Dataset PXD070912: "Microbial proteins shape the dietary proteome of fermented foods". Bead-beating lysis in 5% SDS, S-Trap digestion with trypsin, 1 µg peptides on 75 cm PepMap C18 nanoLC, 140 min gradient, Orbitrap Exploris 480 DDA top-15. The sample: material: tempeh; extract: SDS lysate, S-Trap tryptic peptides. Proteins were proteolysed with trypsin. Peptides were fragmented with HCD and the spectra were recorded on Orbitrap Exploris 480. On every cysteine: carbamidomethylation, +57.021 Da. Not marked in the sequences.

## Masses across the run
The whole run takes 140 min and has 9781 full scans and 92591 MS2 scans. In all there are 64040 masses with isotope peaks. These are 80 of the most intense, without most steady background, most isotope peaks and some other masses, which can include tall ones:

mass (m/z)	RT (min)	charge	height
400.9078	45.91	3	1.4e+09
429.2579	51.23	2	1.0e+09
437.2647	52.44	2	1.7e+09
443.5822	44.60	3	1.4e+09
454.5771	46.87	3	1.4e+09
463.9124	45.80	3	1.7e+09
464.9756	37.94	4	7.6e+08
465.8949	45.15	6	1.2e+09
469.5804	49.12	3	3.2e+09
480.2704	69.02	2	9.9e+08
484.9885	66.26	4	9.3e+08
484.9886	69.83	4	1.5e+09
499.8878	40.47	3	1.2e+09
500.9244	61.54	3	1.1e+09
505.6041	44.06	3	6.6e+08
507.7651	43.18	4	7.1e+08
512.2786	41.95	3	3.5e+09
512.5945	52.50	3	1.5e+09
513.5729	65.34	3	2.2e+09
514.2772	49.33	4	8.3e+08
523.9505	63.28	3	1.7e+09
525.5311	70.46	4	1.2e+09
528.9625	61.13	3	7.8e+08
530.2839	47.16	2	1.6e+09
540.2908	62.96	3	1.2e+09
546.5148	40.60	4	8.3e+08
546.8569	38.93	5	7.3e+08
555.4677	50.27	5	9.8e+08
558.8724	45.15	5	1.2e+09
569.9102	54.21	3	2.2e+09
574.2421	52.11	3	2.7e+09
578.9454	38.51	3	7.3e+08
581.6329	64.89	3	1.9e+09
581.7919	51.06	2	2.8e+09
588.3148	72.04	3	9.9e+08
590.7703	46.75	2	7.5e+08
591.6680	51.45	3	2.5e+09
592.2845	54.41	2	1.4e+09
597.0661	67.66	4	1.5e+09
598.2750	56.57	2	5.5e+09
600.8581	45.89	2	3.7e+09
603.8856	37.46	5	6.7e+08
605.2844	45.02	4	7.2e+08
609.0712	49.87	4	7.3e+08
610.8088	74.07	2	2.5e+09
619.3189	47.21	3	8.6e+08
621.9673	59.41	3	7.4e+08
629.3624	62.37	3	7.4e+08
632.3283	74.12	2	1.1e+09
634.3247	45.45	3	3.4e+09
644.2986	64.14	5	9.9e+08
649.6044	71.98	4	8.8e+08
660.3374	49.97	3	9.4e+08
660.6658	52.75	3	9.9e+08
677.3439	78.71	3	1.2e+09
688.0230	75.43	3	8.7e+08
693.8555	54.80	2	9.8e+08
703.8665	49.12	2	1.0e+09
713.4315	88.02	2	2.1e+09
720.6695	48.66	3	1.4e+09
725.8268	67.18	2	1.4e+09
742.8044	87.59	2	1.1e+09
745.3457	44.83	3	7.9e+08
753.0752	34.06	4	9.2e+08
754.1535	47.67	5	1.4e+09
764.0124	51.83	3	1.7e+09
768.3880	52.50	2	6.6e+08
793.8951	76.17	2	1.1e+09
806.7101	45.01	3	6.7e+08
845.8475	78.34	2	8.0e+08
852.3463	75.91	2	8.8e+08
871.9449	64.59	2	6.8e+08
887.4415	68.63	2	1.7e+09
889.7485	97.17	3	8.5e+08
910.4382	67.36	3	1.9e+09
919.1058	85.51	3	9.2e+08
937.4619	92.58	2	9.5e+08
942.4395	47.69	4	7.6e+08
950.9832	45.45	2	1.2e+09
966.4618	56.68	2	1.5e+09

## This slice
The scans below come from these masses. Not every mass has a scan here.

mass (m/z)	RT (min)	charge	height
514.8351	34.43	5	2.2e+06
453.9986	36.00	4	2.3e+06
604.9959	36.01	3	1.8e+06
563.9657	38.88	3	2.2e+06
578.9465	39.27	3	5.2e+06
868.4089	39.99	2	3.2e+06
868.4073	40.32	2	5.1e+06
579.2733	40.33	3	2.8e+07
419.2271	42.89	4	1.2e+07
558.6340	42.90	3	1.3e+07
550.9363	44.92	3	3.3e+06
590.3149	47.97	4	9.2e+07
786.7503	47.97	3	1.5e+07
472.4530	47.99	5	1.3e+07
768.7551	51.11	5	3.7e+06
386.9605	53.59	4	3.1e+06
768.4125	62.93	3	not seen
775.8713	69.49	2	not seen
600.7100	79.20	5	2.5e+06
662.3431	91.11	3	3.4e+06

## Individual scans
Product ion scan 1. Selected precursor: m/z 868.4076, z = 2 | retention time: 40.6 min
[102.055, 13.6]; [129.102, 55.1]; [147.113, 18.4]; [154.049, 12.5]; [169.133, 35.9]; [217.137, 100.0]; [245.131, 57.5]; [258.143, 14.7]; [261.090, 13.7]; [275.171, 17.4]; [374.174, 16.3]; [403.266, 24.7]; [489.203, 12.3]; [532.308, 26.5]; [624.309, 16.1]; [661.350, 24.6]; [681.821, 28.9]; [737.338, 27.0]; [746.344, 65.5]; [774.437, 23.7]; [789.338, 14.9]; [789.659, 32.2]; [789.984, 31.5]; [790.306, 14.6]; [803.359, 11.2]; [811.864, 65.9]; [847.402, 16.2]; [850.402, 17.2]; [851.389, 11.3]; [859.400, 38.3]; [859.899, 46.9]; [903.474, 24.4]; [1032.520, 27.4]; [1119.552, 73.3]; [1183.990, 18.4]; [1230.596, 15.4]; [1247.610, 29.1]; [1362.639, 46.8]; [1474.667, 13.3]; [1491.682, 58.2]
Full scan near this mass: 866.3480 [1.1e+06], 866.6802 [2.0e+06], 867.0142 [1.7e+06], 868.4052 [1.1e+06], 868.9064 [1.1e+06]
Peptide candidates:
#1 IMEN(+0.98)QSEELEEKQK	0.99
Peak annotations: 217.137 [a2], 1119.552 [y9], 811.864 [y13++], 746.344 [y12++], 1491.682 [y12], 245.131 [b2], 129.102 [y1-H2O], 859.899 [p-NH3++], 1362.639 [y11], 859.400 [p-H2O++], 1247.610 [y10], 681.821 [y11++], 1032.520 [y8], 737.338 [y12-H2O++], 532.308 [y4], 403.266 [y3], 661.350 [y5], 903.474 [y7], 774.437 [y6], 147.113 [y1], 275.171 [y2], 374.174 [b3], 624.309 [y10++], 258.143 [y2-NH3], 261.090 [int ME], 102.055 [E immonium], 489.203 [b4]

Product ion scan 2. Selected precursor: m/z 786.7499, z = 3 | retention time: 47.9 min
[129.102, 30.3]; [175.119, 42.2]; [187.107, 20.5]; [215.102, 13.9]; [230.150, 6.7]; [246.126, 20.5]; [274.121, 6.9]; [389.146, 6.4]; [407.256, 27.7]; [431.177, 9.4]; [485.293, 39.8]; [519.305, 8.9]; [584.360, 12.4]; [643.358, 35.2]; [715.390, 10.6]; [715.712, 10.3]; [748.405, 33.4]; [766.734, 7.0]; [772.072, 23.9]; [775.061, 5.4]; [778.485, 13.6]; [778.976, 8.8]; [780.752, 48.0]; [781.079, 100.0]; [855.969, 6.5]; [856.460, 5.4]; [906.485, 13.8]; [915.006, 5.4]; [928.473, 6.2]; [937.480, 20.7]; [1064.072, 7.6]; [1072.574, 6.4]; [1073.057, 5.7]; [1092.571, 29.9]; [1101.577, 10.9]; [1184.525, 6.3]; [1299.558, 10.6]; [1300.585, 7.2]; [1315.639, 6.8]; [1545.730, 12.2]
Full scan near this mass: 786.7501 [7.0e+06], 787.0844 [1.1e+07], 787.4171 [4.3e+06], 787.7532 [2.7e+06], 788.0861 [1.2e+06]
Peptide candidates:
#1 DVTDVTGDRGVTVTETKVPGRR	0.90
Peak annotations: 781.079 [p-NH3+++], 780.752 [p-H2O+++], 175.119 [y1], 485.293 [y4], 748.405 [y21+++], 1092.571 [b21++], 407.256 [y7++], 937.480 [b18++], 187.107 [a2], 215.102 [b2], 906.485 [y17-NH3++], 584.360 [y5], 1545.730 [b15], 431.177 [b4], 1064.072 [y20-NH3++], 1315.639 [b13], 230.150 [int TK], 855.969 [y16-NH3++], 1072.574 [y20++], 928.473 [b18-H2O++], 915.006 [y17++]

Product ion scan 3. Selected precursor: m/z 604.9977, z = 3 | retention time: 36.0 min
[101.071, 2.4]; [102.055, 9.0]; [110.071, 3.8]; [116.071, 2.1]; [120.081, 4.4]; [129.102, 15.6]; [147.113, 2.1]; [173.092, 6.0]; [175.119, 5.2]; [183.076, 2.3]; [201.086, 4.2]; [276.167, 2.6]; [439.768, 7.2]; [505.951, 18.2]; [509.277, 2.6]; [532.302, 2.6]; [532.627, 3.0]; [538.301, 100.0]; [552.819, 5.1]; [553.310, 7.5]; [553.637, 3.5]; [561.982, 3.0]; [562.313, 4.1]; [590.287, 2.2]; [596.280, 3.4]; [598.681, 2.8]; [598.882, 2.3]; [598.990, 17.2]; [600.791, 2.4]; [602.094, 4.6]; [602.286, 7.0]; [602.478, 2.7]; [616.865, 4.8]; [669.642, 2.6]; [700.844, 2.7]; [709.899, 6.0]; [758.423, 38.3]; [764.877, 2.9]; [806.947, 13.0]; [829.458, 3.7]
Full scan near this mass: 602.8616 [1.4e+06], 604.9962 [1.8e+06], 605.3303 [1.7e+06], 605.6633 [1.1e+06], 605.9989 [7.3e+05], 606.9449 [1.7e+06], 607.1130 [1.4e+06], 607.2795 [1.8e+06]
Peptide candidates:
#1 EAPPGEKPEPVRTHLR	0.90
Peak annotations: 538.301 [y14+++], 758.423 [y13++], 505.951 [y13+++], 598.990 [p-H2O+++], 806.947 [y14++], 102.055 [a1], 439.768 [y7++], 173.092 [a2], 709.899 [y12++], 175.119 [y1], 552.819 [y9++], 616.865 [y10++], 201.086 [b2], 562.313 [y15+++ iso1], 110.071 [H immonium], 561.982 [y15+++], 509.277 [y4-NH3], 183.076 [b2-H2O]

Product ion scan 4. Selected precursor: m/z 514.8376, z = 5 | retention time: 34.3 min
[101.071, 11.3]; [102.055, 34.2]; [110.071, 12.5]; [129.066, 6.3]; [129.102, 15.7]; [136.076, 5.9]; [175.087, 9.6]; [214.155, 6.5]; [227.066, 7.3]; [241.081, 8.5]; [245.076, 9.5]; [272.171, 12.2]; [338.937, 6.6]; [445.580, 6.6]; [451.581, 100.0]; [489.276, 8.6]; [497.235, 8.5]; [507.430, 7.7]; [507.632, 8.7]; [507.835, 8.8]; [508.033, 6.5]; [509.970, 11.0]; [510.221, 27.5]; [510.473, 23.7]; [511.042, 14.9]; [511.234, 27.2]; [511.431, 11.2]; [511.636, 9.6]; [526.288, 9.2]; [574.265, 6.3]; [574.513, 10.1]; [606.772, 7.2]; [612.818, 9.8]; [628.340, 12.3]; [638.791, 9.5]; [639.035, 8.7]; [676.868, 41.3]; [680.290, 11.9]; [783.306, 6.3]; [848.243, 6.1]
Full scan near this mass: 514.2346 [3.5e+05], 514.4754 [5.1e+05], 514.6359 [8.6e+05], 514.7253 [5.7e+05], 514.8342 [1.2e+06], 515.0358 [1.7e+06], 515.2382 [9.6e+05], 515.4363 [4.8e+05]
Peptide candidates:
#1 EDEDDEDEQIPSHPPRRPSHGK	0.60
Peak annotations: 451.581 [y12+++], 676.868 [y12++], 102.055 [a1], 511.234 [p-H2O^5], 129.102 [y1-H2O], 110.071 [H immonium], 628.340 [y11++], 101.071 [Q immonium], 511.431 [p-NH3^5], 511.636 [p-NH3^5 iso1], 245.076 [b2], 489.276 [y13+++], 227.066 [b2-H2O], 848.243 [b7]

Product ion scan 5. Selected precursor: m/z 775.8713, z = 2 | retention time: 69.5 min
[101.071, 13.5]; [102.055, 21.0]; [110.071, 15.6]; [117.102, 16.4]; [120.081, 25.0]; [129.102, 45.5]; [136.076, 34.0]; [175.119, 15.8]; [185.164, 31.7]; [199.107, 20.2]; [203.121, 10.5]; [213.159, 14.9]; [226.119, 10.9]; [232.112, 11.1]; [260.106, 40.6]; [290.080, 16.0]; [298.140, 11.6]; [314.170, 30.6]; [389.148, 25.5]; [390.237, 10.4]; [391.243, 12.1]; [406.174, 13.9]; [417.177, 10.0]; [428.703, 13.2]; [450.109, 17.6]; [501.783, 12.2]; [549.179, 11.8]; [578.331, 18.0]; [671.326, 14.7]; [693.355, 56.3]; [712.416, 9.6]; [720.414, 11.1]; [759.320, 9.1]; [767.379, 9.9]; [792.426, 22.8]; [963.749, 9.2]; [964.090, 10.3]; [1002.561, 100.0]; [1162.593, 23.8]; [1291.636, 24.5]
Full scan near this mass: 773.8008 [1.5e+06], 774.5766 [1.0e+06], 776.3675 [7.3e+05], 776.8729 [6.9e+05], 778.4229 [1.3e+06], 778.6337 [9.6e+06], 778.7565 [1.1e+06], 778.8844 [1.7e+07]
Peptide candidates:
#1 VCECPLVDGVQFK	0.99
Peak annotations: 1002.561 [y9], 693.355 [y6], 129.102 [y1-H2O], 260.106 [b2], 185.164 [int LV-CO], 389.148 [b3], 120.081 [F immonium], 1291.636 [y11], 1162.593 [y10], 792.426 [y7], 102.055 [E immonium], 578.331 [y5], 450.109 [int CEC], 290.080 [int CE], 213.159 [int LV], 101.071 [Q immonium], 501.783 [y9++], 549.179 [b4], 232.112 [a2], 759.320 [b6]

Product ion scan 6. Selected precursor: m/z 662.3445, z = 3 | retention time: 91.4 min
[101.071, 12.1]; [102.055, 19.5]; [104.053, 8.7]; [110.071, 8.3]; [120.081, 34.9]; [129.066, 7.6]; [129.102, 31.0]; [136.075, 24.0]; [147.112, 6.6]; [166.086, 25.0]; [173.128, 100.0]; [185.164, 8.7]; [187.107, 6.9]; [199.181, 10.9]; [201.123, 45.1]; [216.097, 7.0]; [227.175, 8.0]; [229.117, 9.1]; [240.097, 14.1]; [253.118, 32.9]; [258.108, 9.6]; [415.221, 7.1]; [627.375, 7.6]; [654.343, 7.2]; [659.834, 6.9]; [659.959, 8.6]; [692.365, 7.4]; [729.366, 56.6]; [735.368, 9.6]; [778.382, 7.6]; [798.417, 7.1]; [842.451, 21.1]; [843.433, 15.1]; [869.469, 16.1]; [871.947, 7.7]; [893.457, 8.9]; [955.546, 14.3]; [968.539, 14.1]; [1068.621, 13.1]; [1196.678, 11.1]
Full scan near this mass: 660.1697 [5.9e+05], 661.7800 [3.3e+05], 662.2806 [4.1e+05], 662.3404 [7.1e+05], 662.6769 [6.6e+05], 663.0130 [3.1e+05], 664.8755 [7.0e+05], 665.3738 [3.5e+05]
Peptide candidates:
#1 SIVDMNEGALLLPHFNSK	0.99
Peak annotations: 173.128 [a2], 729.366 [y6], 201.123 [b2], 120.081 [F immonium], 129.102 [y1-H2O], 166.086 [y3-NH3++], 842.451 [y7], 102.055 [E immonium], 955.546 [y8], 240.097 [int EGA-H2O], 1068.621 [y9], 101.071 [int GA-CO], 1196.678 [y11], 199.181 [int LL-CO], 258.108 [int EGA], 104.053 [M immonium], 110.071 [H immonium], 227.175 [int LL], 129.066 [int GA], 415.221 [b4], 147.112 [y1]

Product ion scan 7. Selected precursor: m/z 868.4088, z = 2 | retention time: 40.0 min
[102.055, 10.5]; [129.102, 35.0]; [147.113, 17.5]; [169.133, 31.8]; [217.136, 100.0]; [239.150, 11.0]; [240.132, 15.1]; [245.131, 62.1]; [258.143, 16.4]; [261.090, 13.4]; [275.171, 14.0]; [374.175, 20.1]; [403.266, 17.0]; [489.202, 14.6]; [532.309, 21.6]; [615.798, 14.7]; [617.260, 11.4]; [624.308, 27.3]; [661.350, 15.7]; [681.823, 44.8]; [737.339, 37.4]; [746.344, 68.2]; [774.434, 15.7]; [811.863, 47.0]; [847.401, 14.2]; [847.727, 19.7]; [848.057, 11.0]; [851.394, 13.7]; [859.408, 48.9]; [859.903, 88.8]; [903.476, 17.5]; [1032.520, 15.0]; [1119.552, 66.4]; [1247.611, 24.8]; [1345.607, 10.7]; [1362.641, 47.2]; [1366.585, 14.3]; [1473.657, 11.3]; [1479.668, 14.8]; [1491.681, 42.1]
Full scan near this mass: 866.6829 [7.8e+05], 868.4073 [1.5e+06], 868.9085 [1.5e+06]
The same precursor as scan 1. The peaks in common include that scan's y9, y10, y10++, y11, y11++, y12, y12++ and y13++.
Peptide candidates:
#1 IMEN(+0.98)QSEELEEKQK	0.99
Peak annotations: 217.136 [a2], 859.903 [p-H2O++ iso1], 746.344 [y12++], 1119.552 [y9], 245.131 [b2], 859.408 [p-H2O++], 1362.641 [y11], 811.863 [y13++], 681.823 [y11++], 1491.681 [y12], 737.339 [y12-H2O++], 129.102 [y1-H2O], 624.308 [y10++], 1247.611 [y10], 532.309 [y4], 374.175 [b3], 903.476 [y7], 147.113 [y1], 403.266 [y3], 258.143 [y2-NH3], 661.350 [y5], 774.434 [y6], 1032.520 [y8], 615.798 [y10-NH3++], 489.202 [b4], 275.171 [y2], 261.090 [int ME], 617.260 [b5], 1473.657 [y12-H2O], 1345.607 [y11-NH3], 102.055 [E immonium]

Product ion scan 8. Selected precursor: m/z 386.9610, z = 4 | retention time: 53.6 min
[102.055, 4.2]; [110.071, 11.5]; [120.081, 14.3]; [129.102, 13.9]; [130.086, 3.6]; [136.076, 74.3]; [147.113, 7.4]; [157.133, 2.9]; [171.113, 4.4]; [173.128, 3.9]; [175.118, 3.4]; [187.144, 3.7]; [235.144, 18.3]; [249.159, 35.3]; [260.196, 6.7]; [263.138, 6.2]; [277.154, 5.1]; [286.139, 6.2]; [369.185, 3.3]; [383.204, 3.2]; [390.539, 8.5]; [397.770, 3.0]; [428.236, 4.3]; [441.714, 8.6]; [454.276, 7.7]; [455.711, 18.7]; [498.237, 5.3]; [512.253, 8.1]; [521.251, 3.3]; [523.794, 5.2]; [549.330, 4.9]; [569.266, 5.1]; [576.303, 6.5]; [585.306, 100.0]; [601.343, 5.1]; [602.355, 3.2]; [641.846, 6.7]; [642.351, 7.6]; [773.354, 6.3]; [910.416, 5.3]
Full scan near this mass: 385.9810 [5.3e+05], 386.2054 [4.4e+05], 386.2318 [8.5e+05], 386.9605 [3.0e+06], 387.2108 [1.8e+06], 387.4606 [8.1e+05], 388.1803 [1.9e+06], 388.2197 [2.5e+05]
Peptide candidates:
#1 VYLPRDEAFGHLK	0.99
Peak annotations: 585.306 [y10++], 136.076 [Y immonium], 249.159 [int YL-CO], 235.144 [a2], 120.081 [F immonium], 129.102 [y1-H2O], 110.071 [H immonium], 390.539 [y10+++], 454.276 [y4], 642.351 [y11++ iso1], 147.113 [y1], 641.846 [y11++], 260.196 [y2], 576.303 [y10-H2O++], 263.138 [b2], 277.154 [int YL], 601.343 [y5], 569.266 [int PRDEA], 428.236 [y11+++], 102.055 [E immonium], 130.086 [y1-NH3], 369.185 [int PRD]

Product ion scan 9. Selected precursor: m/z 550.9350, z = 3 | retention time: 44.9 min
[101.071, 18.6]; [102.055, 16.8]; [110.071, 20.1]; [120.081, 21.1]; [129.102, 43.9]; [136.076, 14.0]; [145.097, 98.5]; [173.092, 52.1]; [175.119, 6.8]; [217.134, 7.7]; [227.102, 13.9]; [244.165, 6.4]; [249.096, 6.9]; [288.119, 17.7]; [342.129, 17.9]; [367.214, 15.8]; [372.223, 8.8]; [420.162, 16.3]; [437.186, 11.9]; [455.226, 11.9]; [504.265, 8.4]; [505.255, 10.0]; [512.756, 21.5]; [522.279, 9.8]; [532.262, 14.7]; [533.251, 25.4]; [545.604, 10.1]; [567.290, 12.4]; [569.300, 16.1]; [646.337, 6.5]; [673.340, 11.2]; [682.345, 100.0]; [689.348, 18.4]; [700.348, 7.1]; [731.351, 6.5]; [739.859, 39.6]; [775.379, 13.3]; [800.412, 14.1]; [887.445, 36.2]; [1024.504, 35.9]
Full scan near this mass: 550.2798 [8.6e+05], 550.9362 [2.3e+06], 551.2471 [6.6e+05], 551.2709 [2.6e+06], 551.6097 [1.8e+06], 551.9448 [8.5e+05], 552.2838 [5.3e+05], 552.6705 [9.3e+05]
Peptide candidates:
#1 TADPEIHSGELEAGPK	0.99
Peak annotations: 682.345 [y13++], 145.097 [a2], 173.092 [b2], 129.102 [y1-H2O], 739.859 [y14++], 887.445 [y9], 1024.504 [y10], 512.756 [y10++], 110.071 [H immonium], 342.129 [int DPE], 288.119 [b3], 102.055 [E immonium], 569.300 [y11++], 800.412 [y8], 227.102 [int PE], 775.379 [y15++], 673.340 [y13-H2O++], 372.223 [y4], 731.351 [y14-NH3++], 244.165 [y2]

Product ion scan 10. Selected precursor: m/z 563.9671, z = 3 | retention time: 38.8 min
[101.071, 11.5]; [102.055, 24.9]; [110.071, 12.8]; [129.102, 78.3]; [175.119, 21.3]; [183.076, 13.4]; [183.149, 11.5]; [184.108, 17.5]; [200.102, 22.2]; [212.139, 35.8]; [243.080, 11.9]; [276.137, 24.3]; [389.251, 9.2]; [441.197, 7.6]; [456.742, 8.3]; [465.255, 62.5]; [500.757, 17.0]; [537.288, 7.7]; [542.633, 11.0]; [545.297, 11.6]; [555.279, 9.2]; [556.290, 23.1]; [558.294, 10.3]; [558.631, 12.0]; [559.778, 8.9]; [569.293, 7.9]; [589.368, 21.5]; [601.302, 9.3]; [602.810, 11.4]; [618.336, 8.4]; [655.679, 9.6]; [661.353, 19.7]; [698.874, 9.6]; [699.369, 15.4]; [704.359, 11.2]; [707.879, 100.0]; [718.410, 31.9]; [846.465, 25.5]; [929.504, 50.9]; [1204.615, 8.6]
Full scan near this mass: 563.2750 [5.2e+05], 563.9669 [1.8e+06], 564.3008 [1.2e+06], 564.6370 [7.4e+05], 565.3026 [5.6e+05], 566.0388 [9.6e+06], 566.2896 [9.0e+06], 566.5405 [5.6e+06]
Peptide candidates:
#1 M(+15.99)KPIDDKQETVTIR	0.99
Peak annotations: 707.879 [y12++], 212.139 [b2-CH4SO], 718.410 [y6], 846.465 [y7], 102.055 [E immonium], 276.137 [b2], 589.368 [y5], 175.119 [y1], 699.369 [y12-NH3++], 558.631 [p-NH3+++ iso1], 545.297 [y9++], 101.071 [Q immonium], 602.810 [y10++], 542.633 [p-CH4SO+++], 558.294 [p-NH3+++], 698.874 [y12-H2O++], 601.302 [b5], 389.251 [y3], 1204.615 [y10], 569.293 [int PIDDK], 441.197 [int PIDD]

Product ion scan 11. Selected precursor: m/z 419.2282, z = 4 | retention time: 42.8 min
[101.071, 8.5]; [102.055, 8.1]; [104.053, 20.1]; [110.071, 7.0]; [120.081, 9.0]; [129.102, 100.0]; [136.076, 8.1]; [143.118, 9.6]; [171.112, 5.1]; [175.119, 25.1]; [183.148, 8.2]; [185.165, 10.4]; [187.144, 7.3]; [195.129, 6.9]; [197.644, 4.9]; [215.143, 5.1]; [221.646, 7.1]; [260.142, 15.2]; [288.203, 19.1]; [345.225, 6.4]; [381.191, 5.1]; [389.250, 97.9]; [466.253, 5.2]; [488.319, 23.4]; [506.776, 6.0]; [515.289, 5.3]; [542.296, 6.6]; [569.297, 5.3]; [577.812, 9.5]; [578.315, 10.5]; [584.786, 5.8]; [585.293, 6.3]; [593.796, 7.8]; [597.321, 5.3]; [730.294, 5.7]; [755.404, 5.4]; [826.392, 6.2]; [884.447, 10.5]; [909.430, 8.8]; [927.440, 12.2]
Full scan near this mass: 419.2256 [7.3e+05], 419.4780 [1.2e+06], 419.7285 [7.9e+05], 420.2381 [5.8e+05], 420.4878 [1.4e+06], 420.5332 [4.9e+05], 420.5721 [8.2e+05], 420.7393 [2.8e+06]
Against scan 10, this peptide measures about 16.00 Da lighter. Shared peaks include scan 10's y1 and y3. Shifted by that mass: scan 10's b2 to 260.142.
Peptide candidates:
#1 MKPIDDKQETVTIR	0.90
Peak annotations: 389.250 [y3], 175.119 [y1], 488.319 [y4], 104.053 [M immonium], 288.203 [y2], 260.142 [b2], 101.071 [Q immonium], 102.055 [E immonium], 593.796 [b10++], 195.129 [y3++], 585.293 [b10-H2O++ iso1], 584.786 [b10-H2O++], 569.297 [int PIDDK]

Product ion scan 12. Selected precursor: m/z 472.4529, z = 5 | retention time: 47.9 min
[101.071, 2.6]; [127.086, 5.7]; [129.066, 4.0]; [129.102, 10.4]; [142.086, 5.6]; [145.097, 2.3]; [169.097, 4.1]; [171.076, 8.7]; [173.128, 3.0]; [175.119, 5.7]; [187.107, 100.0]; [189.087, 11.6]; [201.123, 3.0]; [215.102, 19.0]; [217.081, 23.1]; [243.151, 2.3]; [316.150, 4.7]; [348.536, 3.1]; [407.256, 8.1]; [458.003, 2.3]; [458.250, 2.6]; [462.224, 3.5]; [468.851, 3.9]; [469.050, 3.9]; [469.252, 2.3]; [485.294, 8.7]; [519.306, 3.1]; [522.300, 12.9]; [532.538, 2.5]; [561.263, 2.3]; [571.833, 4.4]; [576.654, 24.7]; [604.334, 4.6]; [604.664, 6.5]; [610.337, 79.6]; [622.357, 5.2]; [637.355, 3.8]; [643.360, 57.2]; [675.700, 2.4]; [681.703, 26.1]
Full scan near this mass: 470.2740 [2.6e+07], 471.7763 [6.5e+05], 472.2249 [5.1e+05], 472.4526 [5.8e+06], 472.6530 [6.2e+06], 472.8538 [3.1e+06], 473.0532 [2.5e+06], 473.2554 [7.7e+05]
The same neutral mass as scan 2, in a different charge state and at about the same time. Shared peaks include that scan's b2, y1, y4 and y7++.
Peptide candidates:
#1 DVTDVTGDRGVTVTETKVPGRR	0.99
Peak annotations: 187.107 [a2], 610.337 [y17+++], 643.360 [y18+++], 681.703 [y19+++], 576.654 [y16+++], 217.081 [int TD], 215.102 [b2], 522.300 [y9++], 189.087 [int TD-CO], 485.294 [y4], 407.256 [y7++], 175.119 [y1], 622.357 [y11++], 316.150 [b3], 571.833 [y10++], 468.851 [p-H2O^5], 469.050 [p-NH3^5], 519.306 [y14+++], 348.536 [y9+++], 173.128 [int VT-CO], 201.123 [int VT], 243.151 [y4++], 469.252 [p-NH3^5 iso1]

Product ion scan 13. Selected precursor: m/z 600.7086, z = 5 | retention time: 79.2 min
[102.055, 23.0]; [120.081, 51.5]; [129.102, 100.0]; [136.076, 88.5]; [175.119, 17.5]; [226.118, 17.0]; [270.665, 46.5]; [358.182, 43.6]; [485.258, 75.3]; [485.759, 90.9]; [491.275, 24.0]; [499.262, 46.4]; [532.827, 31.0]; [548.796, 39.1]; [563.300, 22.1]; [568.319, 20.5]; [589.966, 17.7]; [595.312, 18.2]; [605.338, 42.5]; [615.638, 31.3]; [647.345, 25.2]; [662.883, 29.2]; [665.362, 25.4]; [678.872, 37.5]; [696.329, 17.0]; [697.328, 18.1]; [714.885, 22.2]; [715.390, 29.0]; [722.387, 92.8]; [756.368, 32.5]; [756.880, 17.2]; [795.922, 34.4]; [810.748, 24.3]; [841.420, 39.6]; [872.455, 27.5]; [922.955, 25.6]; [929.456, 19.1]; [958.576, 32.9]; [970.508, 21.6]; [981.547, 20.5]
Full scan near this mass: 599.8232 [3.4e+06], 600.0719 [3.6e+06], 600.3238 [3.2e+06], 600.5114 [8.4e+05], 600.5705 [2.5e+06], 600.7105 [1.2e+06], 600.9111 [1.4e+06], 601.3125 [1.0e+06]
Peptide candidates:
#1 VGGKLEDTELIYGIVVDKDMSHPQMPK	0.60
Peak annotations: 129.102 [a2], 136.076 [Y immonium], 358.182 [y3-NH3], 841.420 [y15++], 756.368 [y13++], 615.638 [y16+++], 922.955 [y16++], 102.055 [E immonium], 929.456 [b9]

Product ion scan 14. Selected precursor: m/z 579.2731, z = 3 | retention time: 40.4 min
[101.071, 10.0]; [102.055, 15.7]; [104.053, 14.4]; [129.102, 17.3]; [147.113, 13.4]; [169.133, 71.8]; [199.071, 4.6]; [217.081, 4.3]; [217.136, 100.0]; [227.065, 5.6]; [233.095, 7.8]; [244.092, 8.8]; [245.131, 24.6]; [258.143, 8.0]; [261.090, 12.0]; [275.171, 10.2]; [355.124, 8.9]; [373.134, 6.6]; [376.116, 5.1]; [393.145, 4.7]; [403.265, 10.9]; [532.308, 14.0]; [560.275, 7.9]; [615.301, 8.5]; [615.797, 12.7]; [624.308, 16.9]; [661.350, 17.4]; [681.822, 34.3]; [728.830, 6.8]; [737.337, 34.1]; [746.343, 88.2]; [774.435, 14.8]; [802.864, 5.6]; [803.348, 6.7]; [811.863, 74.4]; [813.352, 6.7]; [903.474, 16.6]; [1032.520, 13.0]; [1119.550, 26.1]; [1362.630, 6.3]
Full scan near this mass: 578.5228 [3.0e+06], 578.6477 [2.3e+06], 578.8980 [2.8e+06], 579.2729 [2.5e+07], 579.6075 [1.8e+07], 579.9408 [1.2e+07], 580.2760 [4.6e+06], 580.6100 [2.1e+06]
Same neutral mass as scan 1, at another charge and at about the same time. Shared peaks include scan 1's y7, y8, y9, y10++, y11, y11++, y12++ and y13++.
Peptide candidates:
#1 IMEN(+0.98)QSEELEEKQK	0.98
Peak annotations: 217.136 [a2], 746.343 [y12++], 811.863 [y13++], 681.822 [y11++], 737.337 [y12-H2O++], 1119.550 [y9], 245.131 [b2], 661.350 [y5], 129.102 [y1-H2O], 624.308 [y10++], 903.474 [y7], 102.055 [E immonium], 774.435 [y6], 104.053 [M immonium], 532.308 [y4], 147.113 [y1], 1032.520 [y8], 615.797 [y10-NH3++], 261.090 [int ME], 403.265 [y3], 275.171 [y2], 101.071 [Q immonium], 355.124 [int EN(+0.98)Q-H2O], 244.092 [int N(+0.98)Q], 615.301 [y10-H2O++], 258.143 [y2-NH3], 560.275 [y9++], 233.095 [int ME-CO], 803.348 [y13-NH3++], 373.134 [int EN(+0.98)Q], 1362.630 [y11], 802.864 [y13-H2O++], 376.116 [int MEN(+0.98)], 199.071 [int SE-H2O], 217.081 [int SE]

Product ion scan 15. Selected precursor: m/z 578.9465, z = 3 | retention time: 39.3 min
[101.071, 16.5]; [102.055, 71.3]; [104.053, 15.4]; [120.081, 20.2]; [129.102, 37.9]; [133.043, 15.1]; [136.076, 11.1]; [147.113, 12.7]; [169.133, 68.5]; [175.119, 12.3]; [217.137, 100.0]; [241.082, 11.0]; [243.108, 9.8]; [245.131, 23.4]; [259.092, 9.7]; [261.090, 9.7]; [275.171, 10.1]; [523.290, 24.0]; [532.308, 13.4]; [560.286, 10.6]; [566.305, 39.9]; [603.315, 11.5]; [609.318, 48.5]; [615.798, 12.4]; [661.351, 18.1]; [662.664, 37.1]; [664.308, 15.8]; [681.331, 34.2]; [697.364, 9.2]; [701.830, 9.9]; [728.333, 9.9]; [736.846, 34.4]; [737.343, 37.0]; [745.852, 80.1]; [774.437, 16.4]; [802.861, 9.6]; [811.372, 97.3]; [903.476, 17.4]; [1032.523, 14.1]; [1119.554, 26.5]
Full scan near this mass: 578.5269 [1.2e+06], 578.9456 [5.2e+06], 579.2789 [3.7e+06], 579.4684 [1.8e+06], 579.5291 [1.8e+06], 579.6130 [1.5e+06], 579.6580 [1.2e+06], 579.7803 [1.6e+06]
Against scan 14, this peptide measures about 0.98 Da lighter. The peaks in common include that scan's y1, y2, y4, y5, y6, y7, y8 and y9. Moved by the same mass, divided by the ion's charge: scan 14's y11++ to 681.331, y12++ to 745.852, y13++ to 811.372.
Peptide candidates:
#1 IMENQSEELEEKQK	0.99
Peak annotations: 217.137 [a2], 811.372 [y13++], 745.852 [y12++], 102.055 [E immonium], 129.102 [y1-H2O], 737.343 [y12-NH3++], 736.846 [y12-H2O++], 681.331 [y11++], 1119.554 [y9], 245.131 [b2], 661.351 [y5], 903.476 [y7], 101.071 [Q immonium], 774.437 [y6], 104.053 [M immonium], 1032.523 [y8], 532.308 [y4], 147.113 [y1], 615.798 [y10-NH3++], 241.082 [int EE-H2O], 275.171 [y2], 243.108 [int NQ], 261.090 [int ME], 259.092 [int EE], 802.861 [y13-NH3++]

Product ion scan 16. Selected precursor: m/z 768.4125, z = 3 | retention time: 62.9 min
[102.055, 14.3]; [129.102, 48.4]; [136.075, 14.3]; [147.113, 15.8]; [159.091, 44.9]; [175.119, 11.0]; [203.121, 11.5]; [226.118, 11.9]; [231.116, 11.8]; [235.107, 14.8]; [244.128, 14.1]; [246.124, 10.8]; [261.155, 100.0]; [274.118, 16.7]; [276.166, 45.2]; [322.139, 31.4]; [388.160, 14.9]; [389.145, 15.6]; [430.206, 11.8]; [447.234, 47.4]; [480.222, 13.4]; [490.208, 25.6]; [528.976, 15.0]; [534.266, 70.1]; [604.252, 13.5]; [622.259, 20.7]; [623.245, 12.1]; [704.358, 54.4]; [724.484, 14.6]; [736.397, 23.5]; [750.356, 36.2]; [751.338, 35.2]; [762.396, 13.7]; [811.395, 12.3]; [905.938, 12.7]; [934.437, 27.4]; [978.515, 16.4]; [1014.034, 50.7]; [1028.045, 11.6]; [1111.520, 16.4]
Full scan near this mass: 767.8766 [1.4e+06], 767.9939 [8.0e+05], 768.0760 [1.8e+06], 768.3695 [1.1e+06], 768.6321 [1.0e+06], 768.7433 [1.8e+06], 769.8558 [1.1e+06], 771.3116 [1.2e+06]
Peptide candidates:
#1 VMVSGEDERVLRQSVVLETR selected as M+1	0.55
Peak annotations: 1014.034 [b18++], 276.166 [y2], 978.515 [y17-NH3++], 102.055 [E immonium], 762.396 [p-NH3+++], 231.116 [b2], 1028.045 [y18-NH3++], 203.121 [a2], 175.119 [y1]

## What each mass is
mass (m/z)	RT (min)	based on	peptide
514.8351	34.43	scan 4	EDEDDEDEQIPSHPPRRPSHGK (uncertain)
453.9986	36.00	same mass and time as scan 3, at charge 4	EAPPGEKPEPVRTHLR
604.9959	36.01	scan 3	EAPPGEKPEPVRTHLR
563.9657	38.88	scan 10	M(+15.99)KPIDDKQETVTIR
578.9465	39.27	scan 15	IMENQSEELEEKQK
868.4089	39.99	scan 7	IMEN(+0.98)QSEELEEKQK
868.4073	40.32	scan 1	IMEN(+0.98)QSEELEEKQK
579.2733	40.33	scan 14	IMEN(+0.98)QSEELEEKQK
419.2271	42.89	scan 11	MKPIDDKQETVTIR
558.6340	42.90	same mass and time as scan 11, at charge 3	MKPIDDKQETVTIR
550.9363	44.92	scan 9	TADPEIHSGELEAGPK
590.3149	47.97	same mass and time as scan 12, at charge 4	DVTDVTGDRGVTVTETKVPGRR
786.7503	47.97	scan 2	DVTDVTGDRGVTVTETKVPGRR
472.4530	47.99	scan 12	DVTDVTGDRGVTVTETKVPGRR
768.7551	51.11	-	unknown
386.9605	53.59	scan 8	VYLPRDEAFGHLK
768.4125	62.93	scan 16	VMVSGEDERVLRQSVVLETR selected as M+1 (uncertain)
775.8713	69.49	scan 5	VCECPLVDGVQFK
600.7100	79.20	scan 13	VGGKLEDTELIYGIVVDKDMSHPQMPK (uncertain)
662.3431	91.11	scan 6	SIVDMNEGALLLPHFNSK